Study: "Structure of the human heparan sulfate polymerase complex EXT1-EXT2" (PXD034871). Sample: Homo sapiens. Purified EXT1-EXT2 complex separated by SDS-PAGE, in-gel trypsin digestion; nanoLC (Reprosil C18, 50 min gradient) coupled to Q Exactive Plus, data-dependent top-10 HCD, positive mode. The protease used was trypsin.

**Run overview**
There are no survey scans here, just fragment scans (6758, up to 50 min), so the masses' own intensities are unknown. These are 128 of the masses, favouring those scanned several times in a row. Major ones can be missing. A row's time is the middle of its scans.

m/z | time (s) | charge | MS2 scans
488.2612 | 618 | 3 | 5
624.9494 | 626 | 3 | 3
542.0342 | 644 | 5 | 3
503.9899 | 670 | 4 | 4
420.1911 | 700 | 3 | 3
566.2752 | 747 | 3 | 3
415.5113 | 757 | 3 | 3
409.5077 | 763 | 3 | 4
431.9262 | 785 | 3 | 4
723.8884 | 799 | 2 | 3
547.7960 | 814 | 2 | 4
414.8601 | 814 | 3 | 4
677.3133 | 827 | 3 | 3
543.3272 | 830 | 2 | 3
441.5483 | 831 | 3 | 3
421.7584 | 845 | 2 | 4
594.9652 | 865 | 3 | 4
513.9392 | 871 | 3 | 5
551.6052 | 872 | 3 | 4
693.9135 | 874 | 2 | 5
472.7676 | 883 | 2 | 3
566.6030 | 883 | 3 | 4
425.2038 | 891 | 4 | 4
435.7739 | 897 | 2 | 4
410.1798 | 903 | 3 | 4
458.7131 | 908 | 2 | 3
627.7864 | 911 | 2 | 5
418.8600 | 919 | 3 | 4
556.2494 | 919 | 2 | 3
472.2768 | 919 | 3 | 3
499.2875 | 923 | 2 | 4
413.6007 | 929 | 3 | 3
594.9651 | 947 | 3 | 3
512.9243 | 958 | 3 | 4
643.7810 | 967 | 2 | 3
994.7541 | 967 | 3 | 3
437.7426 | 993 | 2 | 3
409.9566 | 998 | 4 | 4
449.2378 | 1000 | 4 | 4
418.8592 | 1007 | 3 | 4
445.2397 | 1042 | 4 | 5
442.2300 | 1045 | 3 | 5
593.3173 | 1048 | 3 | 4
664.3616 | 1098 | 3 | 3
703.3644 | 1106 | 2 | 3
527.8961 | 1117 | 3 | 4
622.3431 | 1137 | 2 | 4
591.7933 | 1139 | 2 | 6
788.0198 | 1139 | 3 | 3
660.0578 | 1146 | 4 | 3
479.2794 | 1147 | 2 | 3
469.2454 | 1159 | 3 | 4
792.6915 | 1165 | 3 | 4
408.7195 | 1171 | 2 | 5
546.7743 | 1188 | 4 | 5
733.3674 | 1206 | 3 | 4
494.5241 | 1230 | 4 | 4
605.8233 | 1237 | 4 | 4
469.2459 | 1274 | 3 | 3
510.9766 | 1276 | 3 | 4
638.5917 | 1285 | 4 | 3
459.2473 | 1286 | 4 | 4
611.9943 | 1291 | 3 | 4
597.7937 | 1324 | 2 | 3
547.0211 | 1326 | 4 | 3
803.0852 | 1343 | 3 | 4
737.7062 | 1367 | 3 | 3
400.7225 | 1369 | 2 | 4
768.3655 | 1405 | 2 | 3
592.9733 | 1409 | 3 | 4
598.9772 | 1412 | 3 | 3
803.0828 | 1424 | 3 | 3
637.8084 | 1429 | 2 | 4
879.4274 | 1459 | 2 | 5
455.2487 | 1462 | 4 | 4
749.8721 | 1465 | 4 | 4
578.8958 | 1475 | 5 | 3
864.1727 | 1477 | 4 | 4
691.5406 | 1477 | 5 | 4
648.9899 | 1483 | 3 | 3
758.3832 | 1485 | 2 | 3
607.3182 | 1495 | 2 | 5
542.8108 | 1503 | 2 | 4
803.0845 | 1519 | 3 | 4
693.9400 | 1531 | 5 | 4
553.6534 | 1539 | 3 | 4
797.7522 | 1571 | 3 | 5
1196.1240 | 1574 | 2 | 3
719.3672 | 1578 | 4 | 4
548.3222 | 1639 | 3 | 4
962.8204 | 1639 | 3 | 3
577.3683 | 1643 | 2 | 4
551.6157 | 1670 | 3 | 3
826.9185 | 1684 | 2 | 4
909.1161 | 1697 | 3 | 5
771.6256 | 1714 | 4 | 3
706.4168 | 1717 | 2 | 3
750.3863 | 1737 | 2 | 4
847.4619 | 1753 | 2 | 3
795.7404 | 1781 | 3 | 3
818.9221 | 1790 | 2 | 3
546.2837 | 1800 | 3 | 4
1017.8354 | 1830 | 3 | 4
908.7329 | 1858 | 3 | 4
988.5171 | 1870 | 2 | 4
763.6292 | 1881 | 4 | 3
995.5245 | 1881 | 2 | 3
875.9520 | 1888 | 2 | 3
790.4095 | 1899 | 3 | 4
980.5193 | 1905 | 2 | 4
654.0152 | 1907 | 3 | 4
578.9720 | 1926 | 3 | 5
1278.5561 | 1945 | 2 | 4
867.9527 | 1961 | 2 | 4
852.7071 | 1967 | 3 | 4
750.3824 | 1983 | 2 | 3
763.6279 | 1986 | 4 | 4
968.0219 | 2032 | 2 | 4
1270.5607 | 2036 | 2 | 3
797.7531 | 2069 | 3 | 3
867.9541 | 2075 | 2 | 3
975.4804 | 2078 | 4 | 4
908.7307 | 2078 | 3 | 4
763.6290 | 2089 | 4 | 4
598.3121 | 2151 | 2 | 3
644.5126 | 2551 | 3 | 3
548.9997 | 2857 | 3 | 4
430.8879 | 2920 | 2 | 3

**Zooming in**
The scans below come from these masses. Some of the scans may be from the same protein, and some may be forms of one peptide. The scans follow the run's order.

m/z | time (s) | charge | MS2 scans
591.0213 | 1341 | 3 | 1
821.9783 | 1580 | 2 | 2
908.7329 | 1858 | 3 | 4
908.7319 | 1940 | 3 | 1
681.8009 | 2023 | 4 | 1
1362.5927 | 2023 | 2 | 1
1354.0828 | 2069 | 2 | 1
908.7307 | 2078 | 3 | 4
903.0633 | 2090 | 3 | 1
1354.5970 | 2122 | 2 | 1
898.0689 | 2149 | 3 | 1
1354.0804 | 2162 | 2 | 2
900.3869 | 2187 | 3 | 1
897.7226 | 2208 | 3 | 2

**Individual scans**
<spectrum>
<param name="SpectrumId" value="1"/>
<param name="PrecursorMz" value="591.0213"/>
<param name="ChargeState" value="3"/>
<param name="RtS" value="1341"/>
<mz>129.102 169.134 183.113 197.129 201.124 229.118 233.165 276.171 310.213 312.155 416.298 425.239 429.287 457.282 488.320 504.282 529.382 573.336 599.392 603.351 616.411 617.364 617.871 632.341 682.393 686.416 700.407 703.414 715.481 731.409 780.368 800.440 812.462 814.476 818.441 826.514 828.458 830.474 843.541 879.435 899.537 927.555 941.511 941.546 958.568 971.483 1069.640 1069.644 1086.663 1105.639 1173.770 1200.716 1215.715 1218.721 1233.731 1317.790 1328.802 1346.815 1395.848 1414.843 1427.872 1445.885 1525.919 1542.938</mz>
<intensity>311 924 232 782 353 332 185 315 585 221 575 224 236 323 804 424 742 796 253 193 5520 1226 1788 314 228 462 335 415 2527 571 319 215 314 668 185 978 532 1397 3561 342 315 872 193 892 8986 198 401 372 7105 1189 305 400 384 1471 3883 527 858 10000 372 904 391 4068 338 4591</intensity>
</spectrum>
Ranked matches:
* LDPVLFKDQVSILRK	confident, 99%
Peak assignments: 1346.815 = y11; 958.568 = y8; 1086.663 = y9; 616.411 = y5; 1542.938 = y13; 1445.885 = y12; 1233.731 = y10; 843.541 = y7; 715.481 = y6; 617.871 = y10^2 iso1; 617.364 = y10^2; 826.514 = y7-NH3; 169.134 = internal-PV-CO; 941.546 = y8-NH3; 1328.802 = y11-H2O; 488.320 = internal-VLFK; 197.129 = internal-PV; 529.382 = y4; 310.213 = internal-PVL; 416.298 = y3; 504.282 = internal-LFKD; 1069.640 = y9-NH3; 1427.872 = y12-H2O; 1215.715 = y10-H2O; 201.124 = a2; 1525.919 = y13-NH3; 700.407 = internal-PVLFKD; 229.118 = b2; 457.282 = internal-PVLF; 276.171 = internal-FK; 129.102 = y1-H2O; 599.392 = y5-NH3; 425.239 = b4; 312.155 = internal-DPV

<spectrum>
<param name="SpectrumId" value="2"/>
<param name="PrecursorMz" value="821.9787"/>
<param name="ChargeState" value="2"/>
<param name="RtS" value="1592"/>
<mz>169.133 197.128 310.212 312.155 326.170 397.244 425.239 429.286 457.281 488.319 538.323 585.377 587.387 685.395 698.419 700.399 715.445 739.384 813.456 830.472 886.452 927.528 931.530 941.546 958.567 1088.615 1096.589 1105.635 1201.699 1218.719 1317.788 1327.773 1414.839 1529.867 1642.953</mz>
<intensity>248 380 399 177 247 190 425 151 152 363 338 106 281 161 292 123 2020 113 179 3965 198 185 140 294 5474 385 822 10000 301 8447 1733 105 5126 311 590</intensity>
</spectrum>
Against scan 1, this peptide measures about 128.10 Da lighter. Shared peaks include that scan's b4. Moved by the same mass: that scan's y5 to 488.319 (y4 here), y6 to 587.387 (y5 here), y7 to 715.445 (y6 here), y8 to 830.472 (y7 here), y9 to 958.567 (y8 here).
Ranked matches:
* LDPVLFKDQVSILR	confident, 99%
Peak assignments: 1105.635 = y9; 1218.719 = y10; 958.567 = y8; 1414.839 = y12; 830.472 = y7; 715.445 = y6; 1317.788 = y11; 1642.953 = precursor; 425.239 = b4; 310.212 = internal-PVL; 1088.615 = y9-NH3; 197.128 = internal-PV; 488.319 = y4; 538.323 = b5; 1529.867 = y13; 1201.699 = y10-NH3; 941.546 = y8-NH3; 698.419 = y6-NH3; 587.387 = y5; 169.133 = internal-PV-CO; 326.170 = b3; 397.244 = a4; 312.155 = internal-DPV; 685.395 = b6; 457.281 = internal-PVLF; 700.399 = internal-PVLFKD; 585.377 = internal-PVLFK

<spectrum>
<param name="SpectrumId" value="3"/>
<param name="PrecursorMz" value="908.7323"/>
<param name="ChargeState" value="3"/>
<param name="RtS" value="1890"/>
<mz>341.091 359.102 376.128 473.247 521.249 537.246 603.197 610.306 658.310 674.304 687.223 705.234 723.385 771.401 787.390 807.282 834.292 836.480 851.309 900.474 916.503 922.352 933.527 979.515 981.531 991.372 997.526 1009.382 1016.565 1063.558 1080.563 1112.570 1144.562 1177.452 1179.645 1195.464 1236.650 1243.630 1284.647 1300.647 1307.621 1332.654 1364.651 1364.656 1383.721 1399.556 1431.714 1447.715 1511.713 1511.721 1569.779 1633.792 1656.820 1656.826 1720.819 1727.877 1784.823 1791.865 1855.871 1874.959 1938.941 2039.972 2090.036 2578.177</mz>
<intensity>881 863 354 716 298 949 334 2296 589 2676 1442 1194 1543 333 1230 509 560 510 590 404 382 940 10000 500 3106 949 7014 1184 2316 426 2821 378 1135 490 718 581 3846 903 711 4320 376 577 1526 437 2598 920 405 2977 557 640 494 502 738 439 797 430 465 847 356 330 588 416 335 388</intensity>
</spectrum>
Ranked matches:
* QSC(+57.02)MNTFASWFGYM(+15.99)PLIHSQM(+15.99)R	confident, 98%
Peak assignments: 933.527 = y8-CH4SO; 997.526 = y8; 1300.647 = y11-CH4SO; 1447.715 = y12-CH4SO; 1080.563 = y9-CH4SO; 674.304 = y5; 610.306 = y5-CH4SO; 1364.651 = y11; 787.390 = y6; 705.234 = b6-NH3; 1009.382 = b9-H2O; 1144.562 = y9; 537.246 = y4; 922.352 = b8-H2O; 1399.556 = b12-H2O; 1243.630 = y10-CH4SO; 359.102 = b3-NH3; 1791.865 = y15-CH4SO; 1720.819 = y14-CH4SO; 473.247 = y4-CH4SO; 1938.941 = y16-CH4SO; 1195.464 = b10-H2O; 1511.713 = y12; 836.480 = y7-CH4SO; 1633.792 = y13-CH4SO; 979.515 = y8-H2O; 1784.823 = y14; 2039.972 = y17-CH4SO; 900.474 = y7; 1307.621 = y10; 1855.871 = y15; 376.128 = b3; 603.197 = b5-H2O

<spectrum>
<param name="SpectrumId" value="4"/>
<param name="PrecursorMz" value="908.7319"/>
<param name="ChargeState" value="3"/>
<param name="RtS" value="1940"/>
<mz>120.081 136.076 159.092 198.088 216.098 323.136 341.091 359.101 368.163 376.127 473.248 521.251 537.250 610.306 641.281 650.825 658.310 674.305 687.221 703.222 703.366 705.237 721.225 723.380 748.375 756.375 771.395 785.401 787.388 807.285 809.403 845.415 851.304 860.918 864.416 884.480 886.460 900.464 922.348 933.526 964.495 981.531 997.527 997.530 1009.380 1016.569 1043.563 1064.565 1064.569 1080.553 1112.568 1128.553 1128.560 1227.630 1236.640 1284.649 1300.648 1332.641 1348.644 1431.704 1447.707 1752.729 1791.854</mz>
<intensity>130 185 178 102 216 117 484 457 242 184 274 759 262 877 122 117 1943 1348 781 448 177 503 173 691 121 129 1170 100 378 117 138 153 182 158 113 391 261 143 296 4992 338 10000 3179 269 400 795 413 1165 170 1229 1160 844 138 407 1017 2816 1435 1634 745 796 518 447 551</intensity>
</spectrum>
Ranked matches:
* QSC(+57.02)M(+15.99)NTFASWFGYM(+15.99)PLIHSQMR	likely, 70%
* QSC(+57.02)MNTFASW(+15.99)FGYM(+15.99)PLIHSQMR	unlikely, 20%
Peak assignments, taking the likeliest candidate: 981.531 = y8; 1284.649 = y11-CH4SO; 658.310 = y5; 771.395 = y6; 521.251 = y4; 1348.644 = y11; 359.101 = b3-NH3; 1227.630 = y10-CH4SO; 884.480 = y7; 964.495 = y8-NH3; 368.163 = internal-FGY; 216.098 = b2; 136.076 = Y immonium; 376.127 = b3; 159.092 = W immonium; 721.225 = b6-NH3; 1064.569 = y9-CH4SO; 1128.560 = y9; 120.081 = F immonium; 641.281 = y5-NH3; 198.088 = b2-H2O

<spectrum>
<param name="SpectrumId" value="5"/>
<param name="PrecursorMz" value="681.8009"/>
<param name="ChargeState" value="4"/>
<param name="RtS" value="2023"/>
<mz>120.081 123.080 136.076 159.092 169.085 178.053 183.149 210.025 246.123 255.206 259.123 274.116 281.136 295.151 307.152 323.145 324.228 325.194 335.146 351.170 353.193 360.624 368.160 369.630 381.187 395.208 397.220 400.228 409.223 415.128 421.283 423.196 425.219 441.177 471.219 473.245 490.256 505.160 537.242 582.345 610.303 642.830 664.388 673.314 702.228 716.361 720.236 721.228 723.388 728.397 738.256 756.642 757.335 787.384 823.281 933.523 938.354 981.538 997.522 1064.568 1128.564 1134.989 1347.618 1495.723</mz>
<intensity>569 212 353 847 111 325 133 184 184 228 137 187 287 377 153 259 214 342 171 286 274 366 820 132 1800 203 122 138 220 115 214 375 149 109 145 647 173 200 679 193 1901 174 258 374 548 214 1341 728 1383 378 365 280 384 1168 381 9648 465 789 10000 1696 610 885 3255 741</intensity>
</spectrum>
Same neutral mass as scan 3, in a different charge state, but 2 min later. A modification may sit on another residue here, which would move the fragments between the two sites. The peaks in common include scan 3's y4, y6 and y8.
Ranked matches:
* QSC(+57.02)M(+15.99)NTFASWFGYMPLIHSQM(+15.99)R	probable, 90%
Peak assignments: 997.522 = y8; 933.523 = y8-CH4SO; 610.303 = y5-CH4SO; 1064.568 = y9-CH4SO; 723.388 = y6-CH4SO; 720.236 = b6-H2O; 787.384 = y6; 159.092 = W immonium; 368.160 = internal-FGY; 1495.723 = y12; 721.228 = b6-NH3; 537.242 = y4; 473.245 = y4-CH4SO; 1128.564 = y9; 120.081 = F immonium; 938.354 = b8-H2O; 738.256 = b6; 136.076 = Y immonium; 324.228 = internal-PLI; 505.160 = b4-H2O; 490.256 = y8-H2O^2

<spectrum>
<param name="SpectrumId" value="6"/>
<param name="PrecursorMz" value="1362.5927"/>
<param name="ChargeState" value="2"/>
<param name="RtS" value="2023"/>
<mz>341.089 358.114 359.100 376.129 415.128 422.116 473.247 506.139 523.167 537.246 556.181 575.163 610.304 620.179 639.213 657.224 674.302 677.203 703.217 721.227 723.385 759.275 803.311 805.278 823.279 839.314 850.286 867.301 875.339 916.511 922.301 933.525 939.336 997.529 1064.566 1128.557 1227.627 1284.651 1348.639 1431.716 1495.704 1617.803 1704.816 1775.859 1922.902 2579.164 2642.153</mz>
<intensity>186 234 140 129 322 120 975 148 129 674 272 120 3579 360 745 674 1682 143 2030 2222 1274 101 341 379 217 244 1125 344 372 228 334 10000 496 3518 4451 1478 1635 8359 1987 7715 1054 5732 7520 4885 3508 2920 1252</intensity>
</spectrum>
Same neutral mass as scan 5, at another charge and at about the same time. Shared peaks include scan 5's y4, y8, y9 and y12.
Ranked matches:
* QSC(+57.02)M(+15.99)NTFASWFGYMPLIHSQM(+15.99)R	probable, 90%
Peak assignments: 933.525 = y8-CH4SO; 1284.651 = y11-CH4SO; 1431.716 = y12-CH4SO; 1617.803 = y13-CH4SO; 1775.859 = y15-CH4SO; 1064.566 = y9-CH4SO; 610.304 = y5-CH4SO; 997.529 = y8; 721.227 = b6-NH3; 1348.639 = y11; 674.302 = y5; 1227.627 = y10-CH4SO; 1128.557 = y9; 723.385 = y6-CH4SO; 1495.704 = y12; 473.247 = y4-CH4SO; 537.246 = y4; 939.336 = b8-NH3; 620.179 = b5-NH3; 867.301 = b7-H2O; 358.114 = b3-H2O; 506.139 = b4-NH3; 359.100 = b3-NH3; 376.129 = b3; 523.167 = b4

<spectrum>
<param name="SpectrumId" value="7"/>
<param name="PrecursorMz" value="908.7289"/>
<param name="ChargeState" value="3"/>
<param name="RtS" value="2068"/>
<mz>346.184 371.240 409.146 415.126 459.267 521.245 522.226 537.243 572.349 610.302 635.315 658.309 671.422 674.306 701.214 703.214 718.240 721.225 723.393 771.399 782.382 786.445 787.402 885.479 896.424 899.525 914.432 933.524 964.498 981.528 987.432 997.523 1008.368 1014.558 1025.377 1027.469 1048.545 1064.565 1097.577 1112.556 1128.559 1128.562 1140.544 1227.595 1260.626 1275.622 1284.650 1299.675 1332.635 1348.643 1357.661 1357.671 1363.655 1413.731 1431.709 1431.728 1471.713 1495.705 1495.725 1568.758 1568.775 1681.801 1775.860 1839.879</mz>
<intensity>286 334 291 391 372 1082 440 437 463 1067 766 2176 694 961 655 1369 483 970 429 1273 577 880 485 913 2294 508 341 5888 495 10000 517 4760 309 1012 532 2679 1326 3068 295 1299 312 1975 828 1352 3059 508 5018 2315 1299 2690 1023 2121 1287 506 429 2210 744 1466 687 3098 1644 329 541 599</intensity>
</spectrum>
Same neutral mass as scan 6, at another charge. A modification may sit on another residue here, which would move the fragments between the two sites. The peaks in common include scan 6's y9, y11 and y12.
Ranked matches:
* QSC(+57.02)M(+15.99)NTFASWFGYM(+15.99)PLIHSQMR	probable, 85%
Peak assignments: 981.528 = y8; 1284.650 = y11-CH4SO; 1064.565 = y9-CH4SO; 1348.643 = y11; 1431.728 = y12-CH4SO; 658.309 = y5; 1128.562 = y9; 771.399 = y6; 521.245 = y4; 721.225 = b6-NH3; 1495.725 = y12; 1839.879 = y15; 1775.860 = y15-CH4SO; 1025.377 = b9-H2O; 964.498 = y8-NH3; 1681.801 = y13

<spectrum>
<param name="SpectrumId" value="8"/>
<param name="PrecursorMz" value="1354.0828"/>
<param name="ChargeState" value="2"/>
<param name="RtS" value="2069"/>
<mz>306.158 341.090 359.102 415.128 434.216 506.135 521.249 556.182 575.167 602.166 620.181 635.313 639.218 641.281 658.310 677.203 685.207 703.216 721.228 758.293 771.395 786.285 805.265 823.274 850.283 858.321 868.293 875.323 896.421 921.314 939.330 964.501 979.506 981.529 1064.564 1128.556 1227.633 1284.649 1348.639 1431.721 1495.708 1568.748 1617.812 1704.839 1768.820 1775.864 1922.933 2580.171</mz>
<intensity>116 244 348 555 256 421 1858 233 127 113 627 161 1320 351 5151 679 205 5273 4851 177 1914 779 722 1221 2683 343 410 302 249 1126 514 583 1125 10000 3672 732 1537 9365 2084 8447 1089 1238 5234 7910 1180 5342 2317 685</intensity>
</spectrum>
Relative to scan 7, this peptide measures about 17.01 Da lighter. Shared peaks include scan 7's y4, y5, y6, y8, y9, y11 and y12.
Ranked matches:
* (-17.03)-QSC(+57.02)M(+15.99)NTFASWFGYM(+15.99)PLIHSQMR	confident, 99%
Peak assignments: 981.529 = y8; 1284.649 = y11-CH4SO; 1431.721 = y12-CH4SO; 1775.864 = y15-CH4SO; 703.216 = b6-H2O; 658.310 = y5; 721.228 = b6; 1064.564 = y9-CH4SO; 850.283 = b7-H2O; 1922.933 = y16-CH4SO; 1348.639 = y11; 771.395 = y6; 521.249 = y4; 1227.633 = y10-CH4SO; 1768.820 = y14; 921.314 = b8-H2O; 1495.708 = y12; 1128.556 = y9; 620.181 = b5; 964.501 = y8-NH3; 939.330 = b8; 506.135 = b4; 868.293 = b7; 641.281 = y5-NH3; 359.102 = b3; 434.216 = y3; 341.090 = b3-H2O; 556.182 = b5-CH4SO; 306.158 = y2; 602.166 = b5-H2O

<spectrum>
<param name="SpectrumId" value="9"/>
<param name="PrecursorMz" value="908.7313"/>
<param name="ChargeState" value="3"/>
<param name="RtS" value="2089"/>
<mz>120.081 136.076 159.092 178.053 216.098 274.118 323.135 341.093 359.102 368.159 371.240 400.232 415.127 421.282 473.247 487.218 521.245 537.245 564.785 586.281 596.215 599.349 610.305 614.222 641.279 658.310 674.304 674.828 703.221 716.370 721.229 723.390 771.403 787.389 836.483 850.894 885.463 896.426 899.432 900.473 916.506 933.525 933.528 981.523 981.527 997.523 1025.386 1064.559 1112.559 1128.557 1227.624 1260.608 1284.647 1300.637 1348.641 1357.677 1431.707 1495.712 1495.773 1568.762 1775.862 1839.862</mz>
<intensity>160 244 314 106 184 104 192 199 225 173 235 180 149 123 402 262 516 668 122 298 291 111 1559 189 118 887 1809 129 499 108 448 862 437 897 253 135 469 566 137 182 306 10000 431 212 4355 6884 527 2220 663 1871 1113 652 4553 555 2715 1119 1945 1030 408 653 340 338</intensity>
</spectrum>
The same neutral mass as scan 6, at another charge. Recurring here: that scan's y4, y5, y8, y9, y11 and y12.
Ranked matches:
* QSC(+57.02)M(+15.99)NTFASWFGYMPLIHSQM(+15.99)R	probable, 90%
Peak assignments: 933.525 = y8-CH4SO; 997.523 = y8; 1284.647 = y11-CH4SO; 1348.641 = y11; 1064.559 = y9-CH4SO; 1128.557 = y9; 674.304 = y5; 610.305 = y5-CH4SO; 1227.624 = y10-CH4SO; 1495.712 = y12; 787.389 = y6; 723.390 = y6-CH4SO; 537.245 = y4; 1025.386 = b9-H2O; 721.229 = b6-NH3; 473.247 = y4-CH4SO; 1775.862 = y15-CH4SO; 1839.862 = y15; 159.092 = W immonium; 136.076 = Y immonium; 359.102 = b3-NH3; 216.098 = b2; 900.473 = y7; 368.159 = internal-FGY; 120.081 = F immonium; 674.828 = y11^2; 564.785 = y9^2

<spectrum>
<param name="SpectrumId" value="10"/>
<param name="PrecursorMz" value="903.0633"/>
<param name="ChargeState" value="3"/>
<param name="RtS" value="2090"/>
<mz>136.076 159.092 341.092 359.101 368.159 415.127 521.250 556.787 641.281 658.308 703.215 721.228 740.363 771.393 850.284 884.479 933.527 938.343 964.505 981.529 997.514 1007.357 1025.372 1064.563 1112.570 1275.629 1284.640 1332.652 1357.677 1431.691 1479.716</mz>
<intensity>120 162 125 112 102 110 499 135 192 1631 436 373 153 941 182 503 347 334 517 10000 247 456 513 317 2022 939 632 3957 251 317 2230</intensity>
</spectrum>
The same neutral mass as scan 8, in a different charge state and at about the same time. A modification may sit on another residue here, which would move the fragments between the two sites. Shared peaks include scan 8's b3, b6, y4, y5, y6 and y8.
Ranked matches:
* (-17.03)-QSC(+57.02)M(+15.99)NTFASW(+15.99)FGYMPLIHSQMR	probable, 90%
Peak assignments: 981.529 = y8; 1332.652 = y11; 1479.716 = y12; 1112.570 = y9; 658.308 = y5; 771.393 = y6; 1275.629 = y10; 964.505 = y8-NH3; 884.479 = y7; 521.250 = y4; 703.215 = b6-H2O; 721.228 = b6; 641.281 = y5-NH3; 850.284 = b7-H2O; 159.092 = W immonium; 740.363 = y12^2; 556.787 = y9^2; 341.092 = b3-H2O; 136.076 = Y immonium; 359.101 = b3; 368.159 = internal-FGY

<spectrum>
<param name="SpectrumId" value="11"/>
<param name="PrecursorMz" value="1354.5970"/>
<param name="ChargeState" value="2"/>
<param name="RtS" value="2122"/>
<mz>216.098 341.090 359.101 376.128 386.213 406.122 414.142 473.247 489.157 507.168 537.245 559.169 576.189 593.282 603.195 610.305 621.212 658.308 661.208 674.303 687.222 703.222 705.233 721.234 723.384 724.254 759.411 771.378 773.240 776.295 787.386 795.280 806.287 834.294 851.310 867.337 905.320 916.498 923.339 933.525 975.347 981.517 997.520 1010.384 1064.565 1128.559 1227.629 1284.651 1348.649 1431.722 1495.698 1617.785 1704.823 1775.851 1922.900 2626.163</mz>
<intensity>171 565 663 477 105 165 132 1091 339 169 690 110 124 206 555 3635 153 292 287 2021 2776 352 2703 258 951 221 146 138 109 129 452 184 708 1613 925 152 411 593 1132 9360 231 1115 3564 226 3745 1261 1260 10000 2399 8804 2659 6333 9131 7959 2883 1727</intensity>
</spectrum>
Compared with scan 6, this peptide measures about 15.99 Da lighter. The peaks in common include scan 6's b3, y4, y5, y8, y9 and y11. Moved by the same mass: that scan's b4 to 507.168.
Ranked matches:
* QSC(+57.02)MNTFASWFGYMPLIHSQM(+15.99)R	confident, 99%
Peak assignments: 1284.651 = y11-CH4SO; 933.525 = y8-CH4SO; 1704.823 = y14-CH4SO; 1431.722 = y12-CH4SO; 1064.565 = y9-CH4SO; 610.305 = y5-CH4SO; 997.520 = y8; 705.233 = b6-NH3; 1348.649 = y11; 674.303 = y5; 1128.559 = y9; 1227.629 = y10-CH4SO; 923.339 = b8-NH3; 473.247 = y4-CH4SO; 723.384 = y6-CH4SO; 851.310 = b7-H2O; 537.245 = y4; 359.101 = b3-NH3; 603.195 = b5-H2O; 376.128 = b3; 787.386 = y6; 489.157 = b4-H2O; 216.098 = b2; 507.168 = b4; 406.122 = internal-C(+57.02)MN; 621.212 = b5; 386.213 = y3-CH4SO

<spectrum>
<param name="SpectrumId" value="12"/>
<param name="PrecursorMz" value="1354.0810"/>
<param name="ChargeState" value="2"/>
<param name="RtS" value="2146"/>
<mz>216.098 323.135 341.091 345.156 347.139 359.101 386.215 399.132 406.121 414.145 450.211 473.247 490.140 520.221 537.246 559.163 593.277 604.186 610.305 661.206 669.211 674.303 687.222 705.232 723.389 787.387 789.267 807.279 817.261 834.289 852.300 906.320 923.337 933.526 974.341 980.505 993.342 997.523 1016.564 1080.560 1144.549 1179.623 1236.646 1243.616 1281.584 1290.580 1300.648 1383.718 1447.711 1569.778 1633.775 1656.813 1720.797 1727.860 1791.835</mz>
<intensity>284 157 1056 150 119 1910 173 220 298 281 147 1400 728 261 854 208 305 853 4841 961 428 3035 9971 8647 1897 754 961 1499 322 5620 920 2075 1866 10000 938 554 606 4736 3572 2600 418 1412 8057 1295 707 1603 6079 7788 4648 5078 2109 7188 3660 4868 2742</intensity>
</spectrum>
Relative to scan 11, this peptide measures about 1.03 Da lighter. Recurring here: scan 11's y4, y5, y6 and y8.
Ranked matches:
* (-17.03)-QSC(+57.02)MNTFASWFGYM(+15.99)PLIHSQM(+15.99)R	confident, 99%
Peak assignments: 933.526 = y8-CH4SO; 687.222 = b6-H2O; 705.232 = b6; 1300.648 = y11-CH4SO; 834.289 = b7-H2O; 610.305 = y5-CH4SO; 997.523 = y8; 1447.711 = y12-CH4SO; 674.303 = y5; 1080.560 = y9-CH4SO; 359.101 = b3; 723.389 = y6-CH4SO; 923.337 = b8; 473.247 = y4-CH4SO; 1243.616 = y10-CH4SO; 341.091 = b3-H2O; 852.300 = b7; 537.246 = y4; 604.186 = b5; 787.387 = y6; 490.140 = b4; 993.342 = b9-NH3; 980.505 = y8-NH3; 1144.549 = y9; 406.121 = internal-C(+57.02)MN; 520.221 = y4-NH3; 386.215 = y3-CH4SO; 345.156 = internal-ASW; 450.211 = y3; 347.139 = internal-MNT

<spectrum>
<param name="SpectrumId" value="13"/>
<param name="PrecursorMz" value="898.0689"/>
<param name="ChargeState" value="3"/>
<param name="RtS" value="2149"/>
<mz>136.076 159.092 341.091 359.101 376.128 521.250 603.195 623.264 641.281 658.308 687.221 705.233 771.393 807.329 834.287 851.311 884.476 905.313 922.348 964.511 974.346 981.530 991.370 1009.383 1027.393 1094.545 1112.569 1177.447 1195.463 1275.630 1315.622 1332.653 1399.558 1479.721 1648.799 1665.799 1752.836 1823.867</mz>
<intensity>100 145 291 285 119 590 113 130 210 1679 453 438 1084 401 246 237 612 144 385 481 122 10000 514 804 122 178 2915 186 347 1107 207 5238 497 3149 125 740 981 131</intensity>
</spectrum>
Relative to scan 11, this peptide measures about 15.99 Da lighter. Shared peaks include scan 11's b3. Moved by the same mass: scan 11's y4 to 521.250, y5 to 658.308, y6 to 771.393, y8 to 981.530, y9 to 1112.569.
Ranked matches:
* QSC(+57.02)MNTFASWFGYMPLIHSQMR	confident, 99%
Peak assignments: 981.530 = y8; 1332.653 = y11; 1479.721 = y12; 1112.569 = y9; 658.308 = y5; 1275.630 = y10; 771.393 = y6; 1752.836 = y14; 1009.383 = b9-H2O; 1665.799 = y13; 884.476 = y7; 521.250 = y4; 1399.558 = b12-H2O; 964.511 = y8-NH3; 705.233 = b6-NH3; 922.348 = b8-H2O; 1195.463 = b10-H2O; 359.101 = b3-NH3; 851.311 = b7-H2O; 641.281 = y5-NH3; 1315.622 = y11-NH3; 159.092 = W immonium; 1823.867 = y15; 1027.393 = b9; 376.128 = b3; 603.195 = b5-H2O; 136.076 = Y immonium

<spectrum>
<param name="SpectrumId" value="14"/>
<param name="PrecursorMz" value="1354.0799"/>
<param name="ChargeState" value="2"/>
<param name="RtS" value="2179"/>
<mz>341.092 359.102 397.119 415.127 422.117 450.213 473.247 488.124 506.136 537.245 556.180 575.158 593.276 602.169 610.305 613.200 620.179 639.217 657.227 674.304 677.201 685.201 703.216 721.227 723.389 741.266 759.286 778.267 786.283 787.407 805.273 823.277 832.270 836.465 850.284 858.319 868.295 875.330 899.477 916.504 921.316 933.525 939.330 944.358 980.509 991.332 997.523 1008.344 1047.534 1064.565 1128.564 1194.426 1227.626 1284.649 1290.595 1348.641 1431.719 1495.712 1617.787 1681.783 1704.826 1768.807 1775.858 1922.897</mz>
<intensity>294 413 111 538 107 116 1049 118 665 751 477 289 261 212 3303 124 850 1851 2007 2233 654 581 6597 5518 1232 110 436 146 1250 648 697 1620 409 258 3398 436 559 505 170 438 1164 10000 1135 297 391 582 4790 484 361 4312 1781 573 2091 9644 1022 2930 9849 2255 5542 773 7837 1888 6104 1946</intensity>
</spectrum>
Same precursor as scan 12. A modification may sit on another residue here, which would move the fragments between the two sites. The peaks in common include that scan's b3, y3, y4, y5 and y8.
Ranked matches:
* (-17.03)-QSC(+57.02)M(+15.99)NTFASWFGYMPLIHSQM(+15.99)R	confident, 99%
Peak assignments: 933.525 = y8-CH4SO; 1431.719 = y12-CH4SO; 1284.649 = y11-CH4SO; 1704.826 = y14-CH4SO; 703.216 = b6-H2O; 1775.858 = y15-CH4SO; 1617.787 = y13-CH4SO; 721.227 = b6; 997.523 = y8; 1064.565 = y9-CH4SO; 850.284 = b7-H2O; 610.305 = y5-CH4SO; 1348.641 = y11; 1495.712 = y12; 674.304 = y5; 1227.626 = y10-CH4SO; 657.227 = b6-CH4SO; 1128.564 = y9; 723.389 = y6-CH4SO; 921.316 = b8-H2O; 939.330 = b8; 473.247 = y4-CH4SO; 620.179 = b5; 1681.783 = y13; 537.245 = y4; 506.136 = b4; 1194.426 = b10-H2O; 868.295 = b7; 875.330 = b8-CH4SO; 1008.344 = b9-H2O; 556.180 = b5-CH4SO; 359.102 = b3; 341.092 = b3-H2O; 602.169 = b5-H2O; 488.124 = b4-H2O; 450.213 = y3; 422.117 = internal-C(+57.02)M(+15.99)N

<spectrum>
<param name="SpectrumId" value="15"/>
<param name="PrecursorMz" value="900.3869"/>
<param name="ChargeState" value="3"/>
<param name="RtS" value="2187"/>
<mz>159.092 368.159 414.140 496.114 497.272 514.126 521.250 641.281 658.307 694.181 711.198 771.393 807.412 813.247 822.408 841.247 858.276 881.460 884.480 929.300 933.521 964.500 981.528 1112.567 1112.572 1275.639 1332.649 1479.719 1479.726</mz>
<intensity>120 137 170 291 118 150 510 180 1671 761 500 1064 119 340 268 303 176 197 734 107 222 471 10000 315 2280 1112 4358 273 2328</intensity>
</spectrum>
Ranked matches:
* QSC(+47.98)M(+15.99)NTFASWFGYMPLIHSQMR	possible, 40%
Peak assignments: 981.528 = y8; 1332.649 = y11; 1479.726 = y12; 1112.572 = y9; 658.307 = y5; 1275.639 = y10; 771.393 = y6; 884.480 = y7; 521.250 = y4; 711.198 = b6-H2O; 964.500 = y8-NH3; 496.114 = b4-H2O; 641.281 = y5-NH3; 858.276 = b7-H2O; 514.126 = b4; 368.159 = internal-FGY; 159.092 = W immonium; 929.300 = b8-H2O

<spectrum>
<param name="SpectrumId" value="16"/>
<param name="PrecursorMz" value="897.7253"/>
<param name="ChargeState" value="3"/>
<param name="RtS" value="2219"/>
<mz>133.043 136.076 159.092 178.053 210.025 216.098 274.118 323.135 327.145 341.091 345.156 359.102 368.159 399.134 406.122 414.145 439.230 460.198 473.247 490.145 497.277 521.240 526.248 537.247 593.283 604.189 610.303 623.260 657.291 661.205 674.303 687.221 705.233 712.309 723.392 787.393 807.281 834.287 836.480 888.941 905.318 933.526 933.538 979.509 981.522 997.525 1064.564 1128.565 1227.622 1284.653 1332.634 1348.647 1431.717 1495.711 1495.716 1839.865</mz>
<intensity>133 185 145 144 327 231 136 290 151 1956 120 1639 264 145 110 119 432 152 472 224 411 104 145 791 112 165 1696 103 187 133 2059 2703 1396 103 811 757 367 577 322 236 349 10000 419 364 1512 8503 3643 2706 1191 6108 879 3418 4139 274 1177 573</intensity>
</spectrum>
Compared with scan 14, this peptide measures about 15.99 Da lighter. Shared peaks include that scan's b3, y4, y5, y8, y9, y11 and y12. Shifted by that mass: scan 14's b4 to 490.145, b5 to 604.189, b6 to 705.233.
Ranked matches:
* (-17.03)-QSC(+57.02)MNTFASWFGYMPLIHSQM(+15.99)R	confident, 99%
Peak assignments: 933.526 = y8-CH4SO; 997.525 = y8; 1284.653 = y11-CH4SO; 1431.717 = y12-CH4SO; 1064.564 = y9-CH4SO; 1348.647 = y11; 1128.565 = y9; 687.221 = b6-H2O; 674.303 = y5; 341.091 = b3-H2O; 610.303 = y5-CH4SO; 359.102 = b3; 705.233 = b6; 1495.716 = y12; 723.392 = y6-CH4SO; 537.247 = y4; 787.393 = y6; 834.287 = b7-H2O; 1839.865 = y15; 473.247 = y4-CH4SO; 979.509 = y8-H2O; 905.318 = b8-H2O; 836.480 = y7-CH4SO; 368.159 = internal-FGY; 216.098 = internal-NT; 490.145 = b4; 136.076 = Y immonium; 604.189 = b5; 327.145 = internal-ASW-H2O; 159.092 = W immonium; 274.118 = internal-SW; 133.043 = C(cam) immonium; 345.156 = internal-ASW; 406.122 = internal-C(+57.02)MN

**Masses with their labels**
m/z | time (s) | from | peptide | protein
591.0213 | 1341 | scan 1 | LDPVLFKDQVSILRK | EXT1
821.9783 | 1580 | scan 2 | LDPVLFKDQVSILR | EXT1
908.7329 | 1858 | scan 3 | QSC(+57.02)MNTFASWFGYM(+15.99)PLIHSQM(+15.99)R | EXT1
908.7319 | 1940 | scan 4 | QSC(+57.02)M(+15.99)NTFASWFGYM(+15.99)PLIHSQMR (site uncertain) | EXT1
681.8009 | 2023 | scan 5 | QSC(+57.02)M(+15.99)NTFASWFGYMPLIHSQM(+15.99)R | EXT1
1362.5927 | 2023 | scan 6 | QSC(+57.02)M(+15.99)NTFASWFGYMPLIHSQM(+15.99)R | EXT1
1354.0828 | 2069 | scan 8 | (-17.03)-QSC(+57.02)M(+15.99)NTFASWFGYM(+15.99)PLIHSQMR | EXT1
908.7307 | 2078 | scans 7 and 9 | QSC(+57.02)M(+15.99)NTFASWFGYMPLIHSQM(+15.99)R | EXT1
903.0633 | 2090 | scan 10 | (-17.03)-QSC(+57.02)M(+15.99)NTFASW(+15.99)FGYMPLIHSQMR | EXT1
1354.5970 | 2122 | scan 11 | QSC(+57.02)MNTFASWFGYMPLIHSQM(+15.99)R | EXT1
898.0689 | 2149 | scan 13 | QSC(+57.02)MNTFASWFGYMPLIHSQMR | EXT1
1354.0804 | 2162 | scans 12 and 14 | (-17.03)-QSC(+57.02)M(+15.99)NTFASWFGYMPLIHSQM(+15.99)R | EXT1
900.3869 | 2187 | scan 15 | QSC(+47.98)M(+15.99)NTFASWFGYMPLIHSQMR (only a guess) | EXT1, if the peptide is right
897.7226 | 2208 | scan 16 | (-17.03)-QSC(+57.02)MNTFASWFGYMPLIHSQM(+15.99)R | EXT1

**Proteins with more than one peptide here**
- Scans 1, 2, 3, 4, 5, 6, 7, 8, 9, 10, 11, 12, 13, 14 and 16: 3 peptides of Exostosin-1 (EXT1, Q16394). These scans cover residues 702-738 of its 746 residues. Scan 15 may belong here too.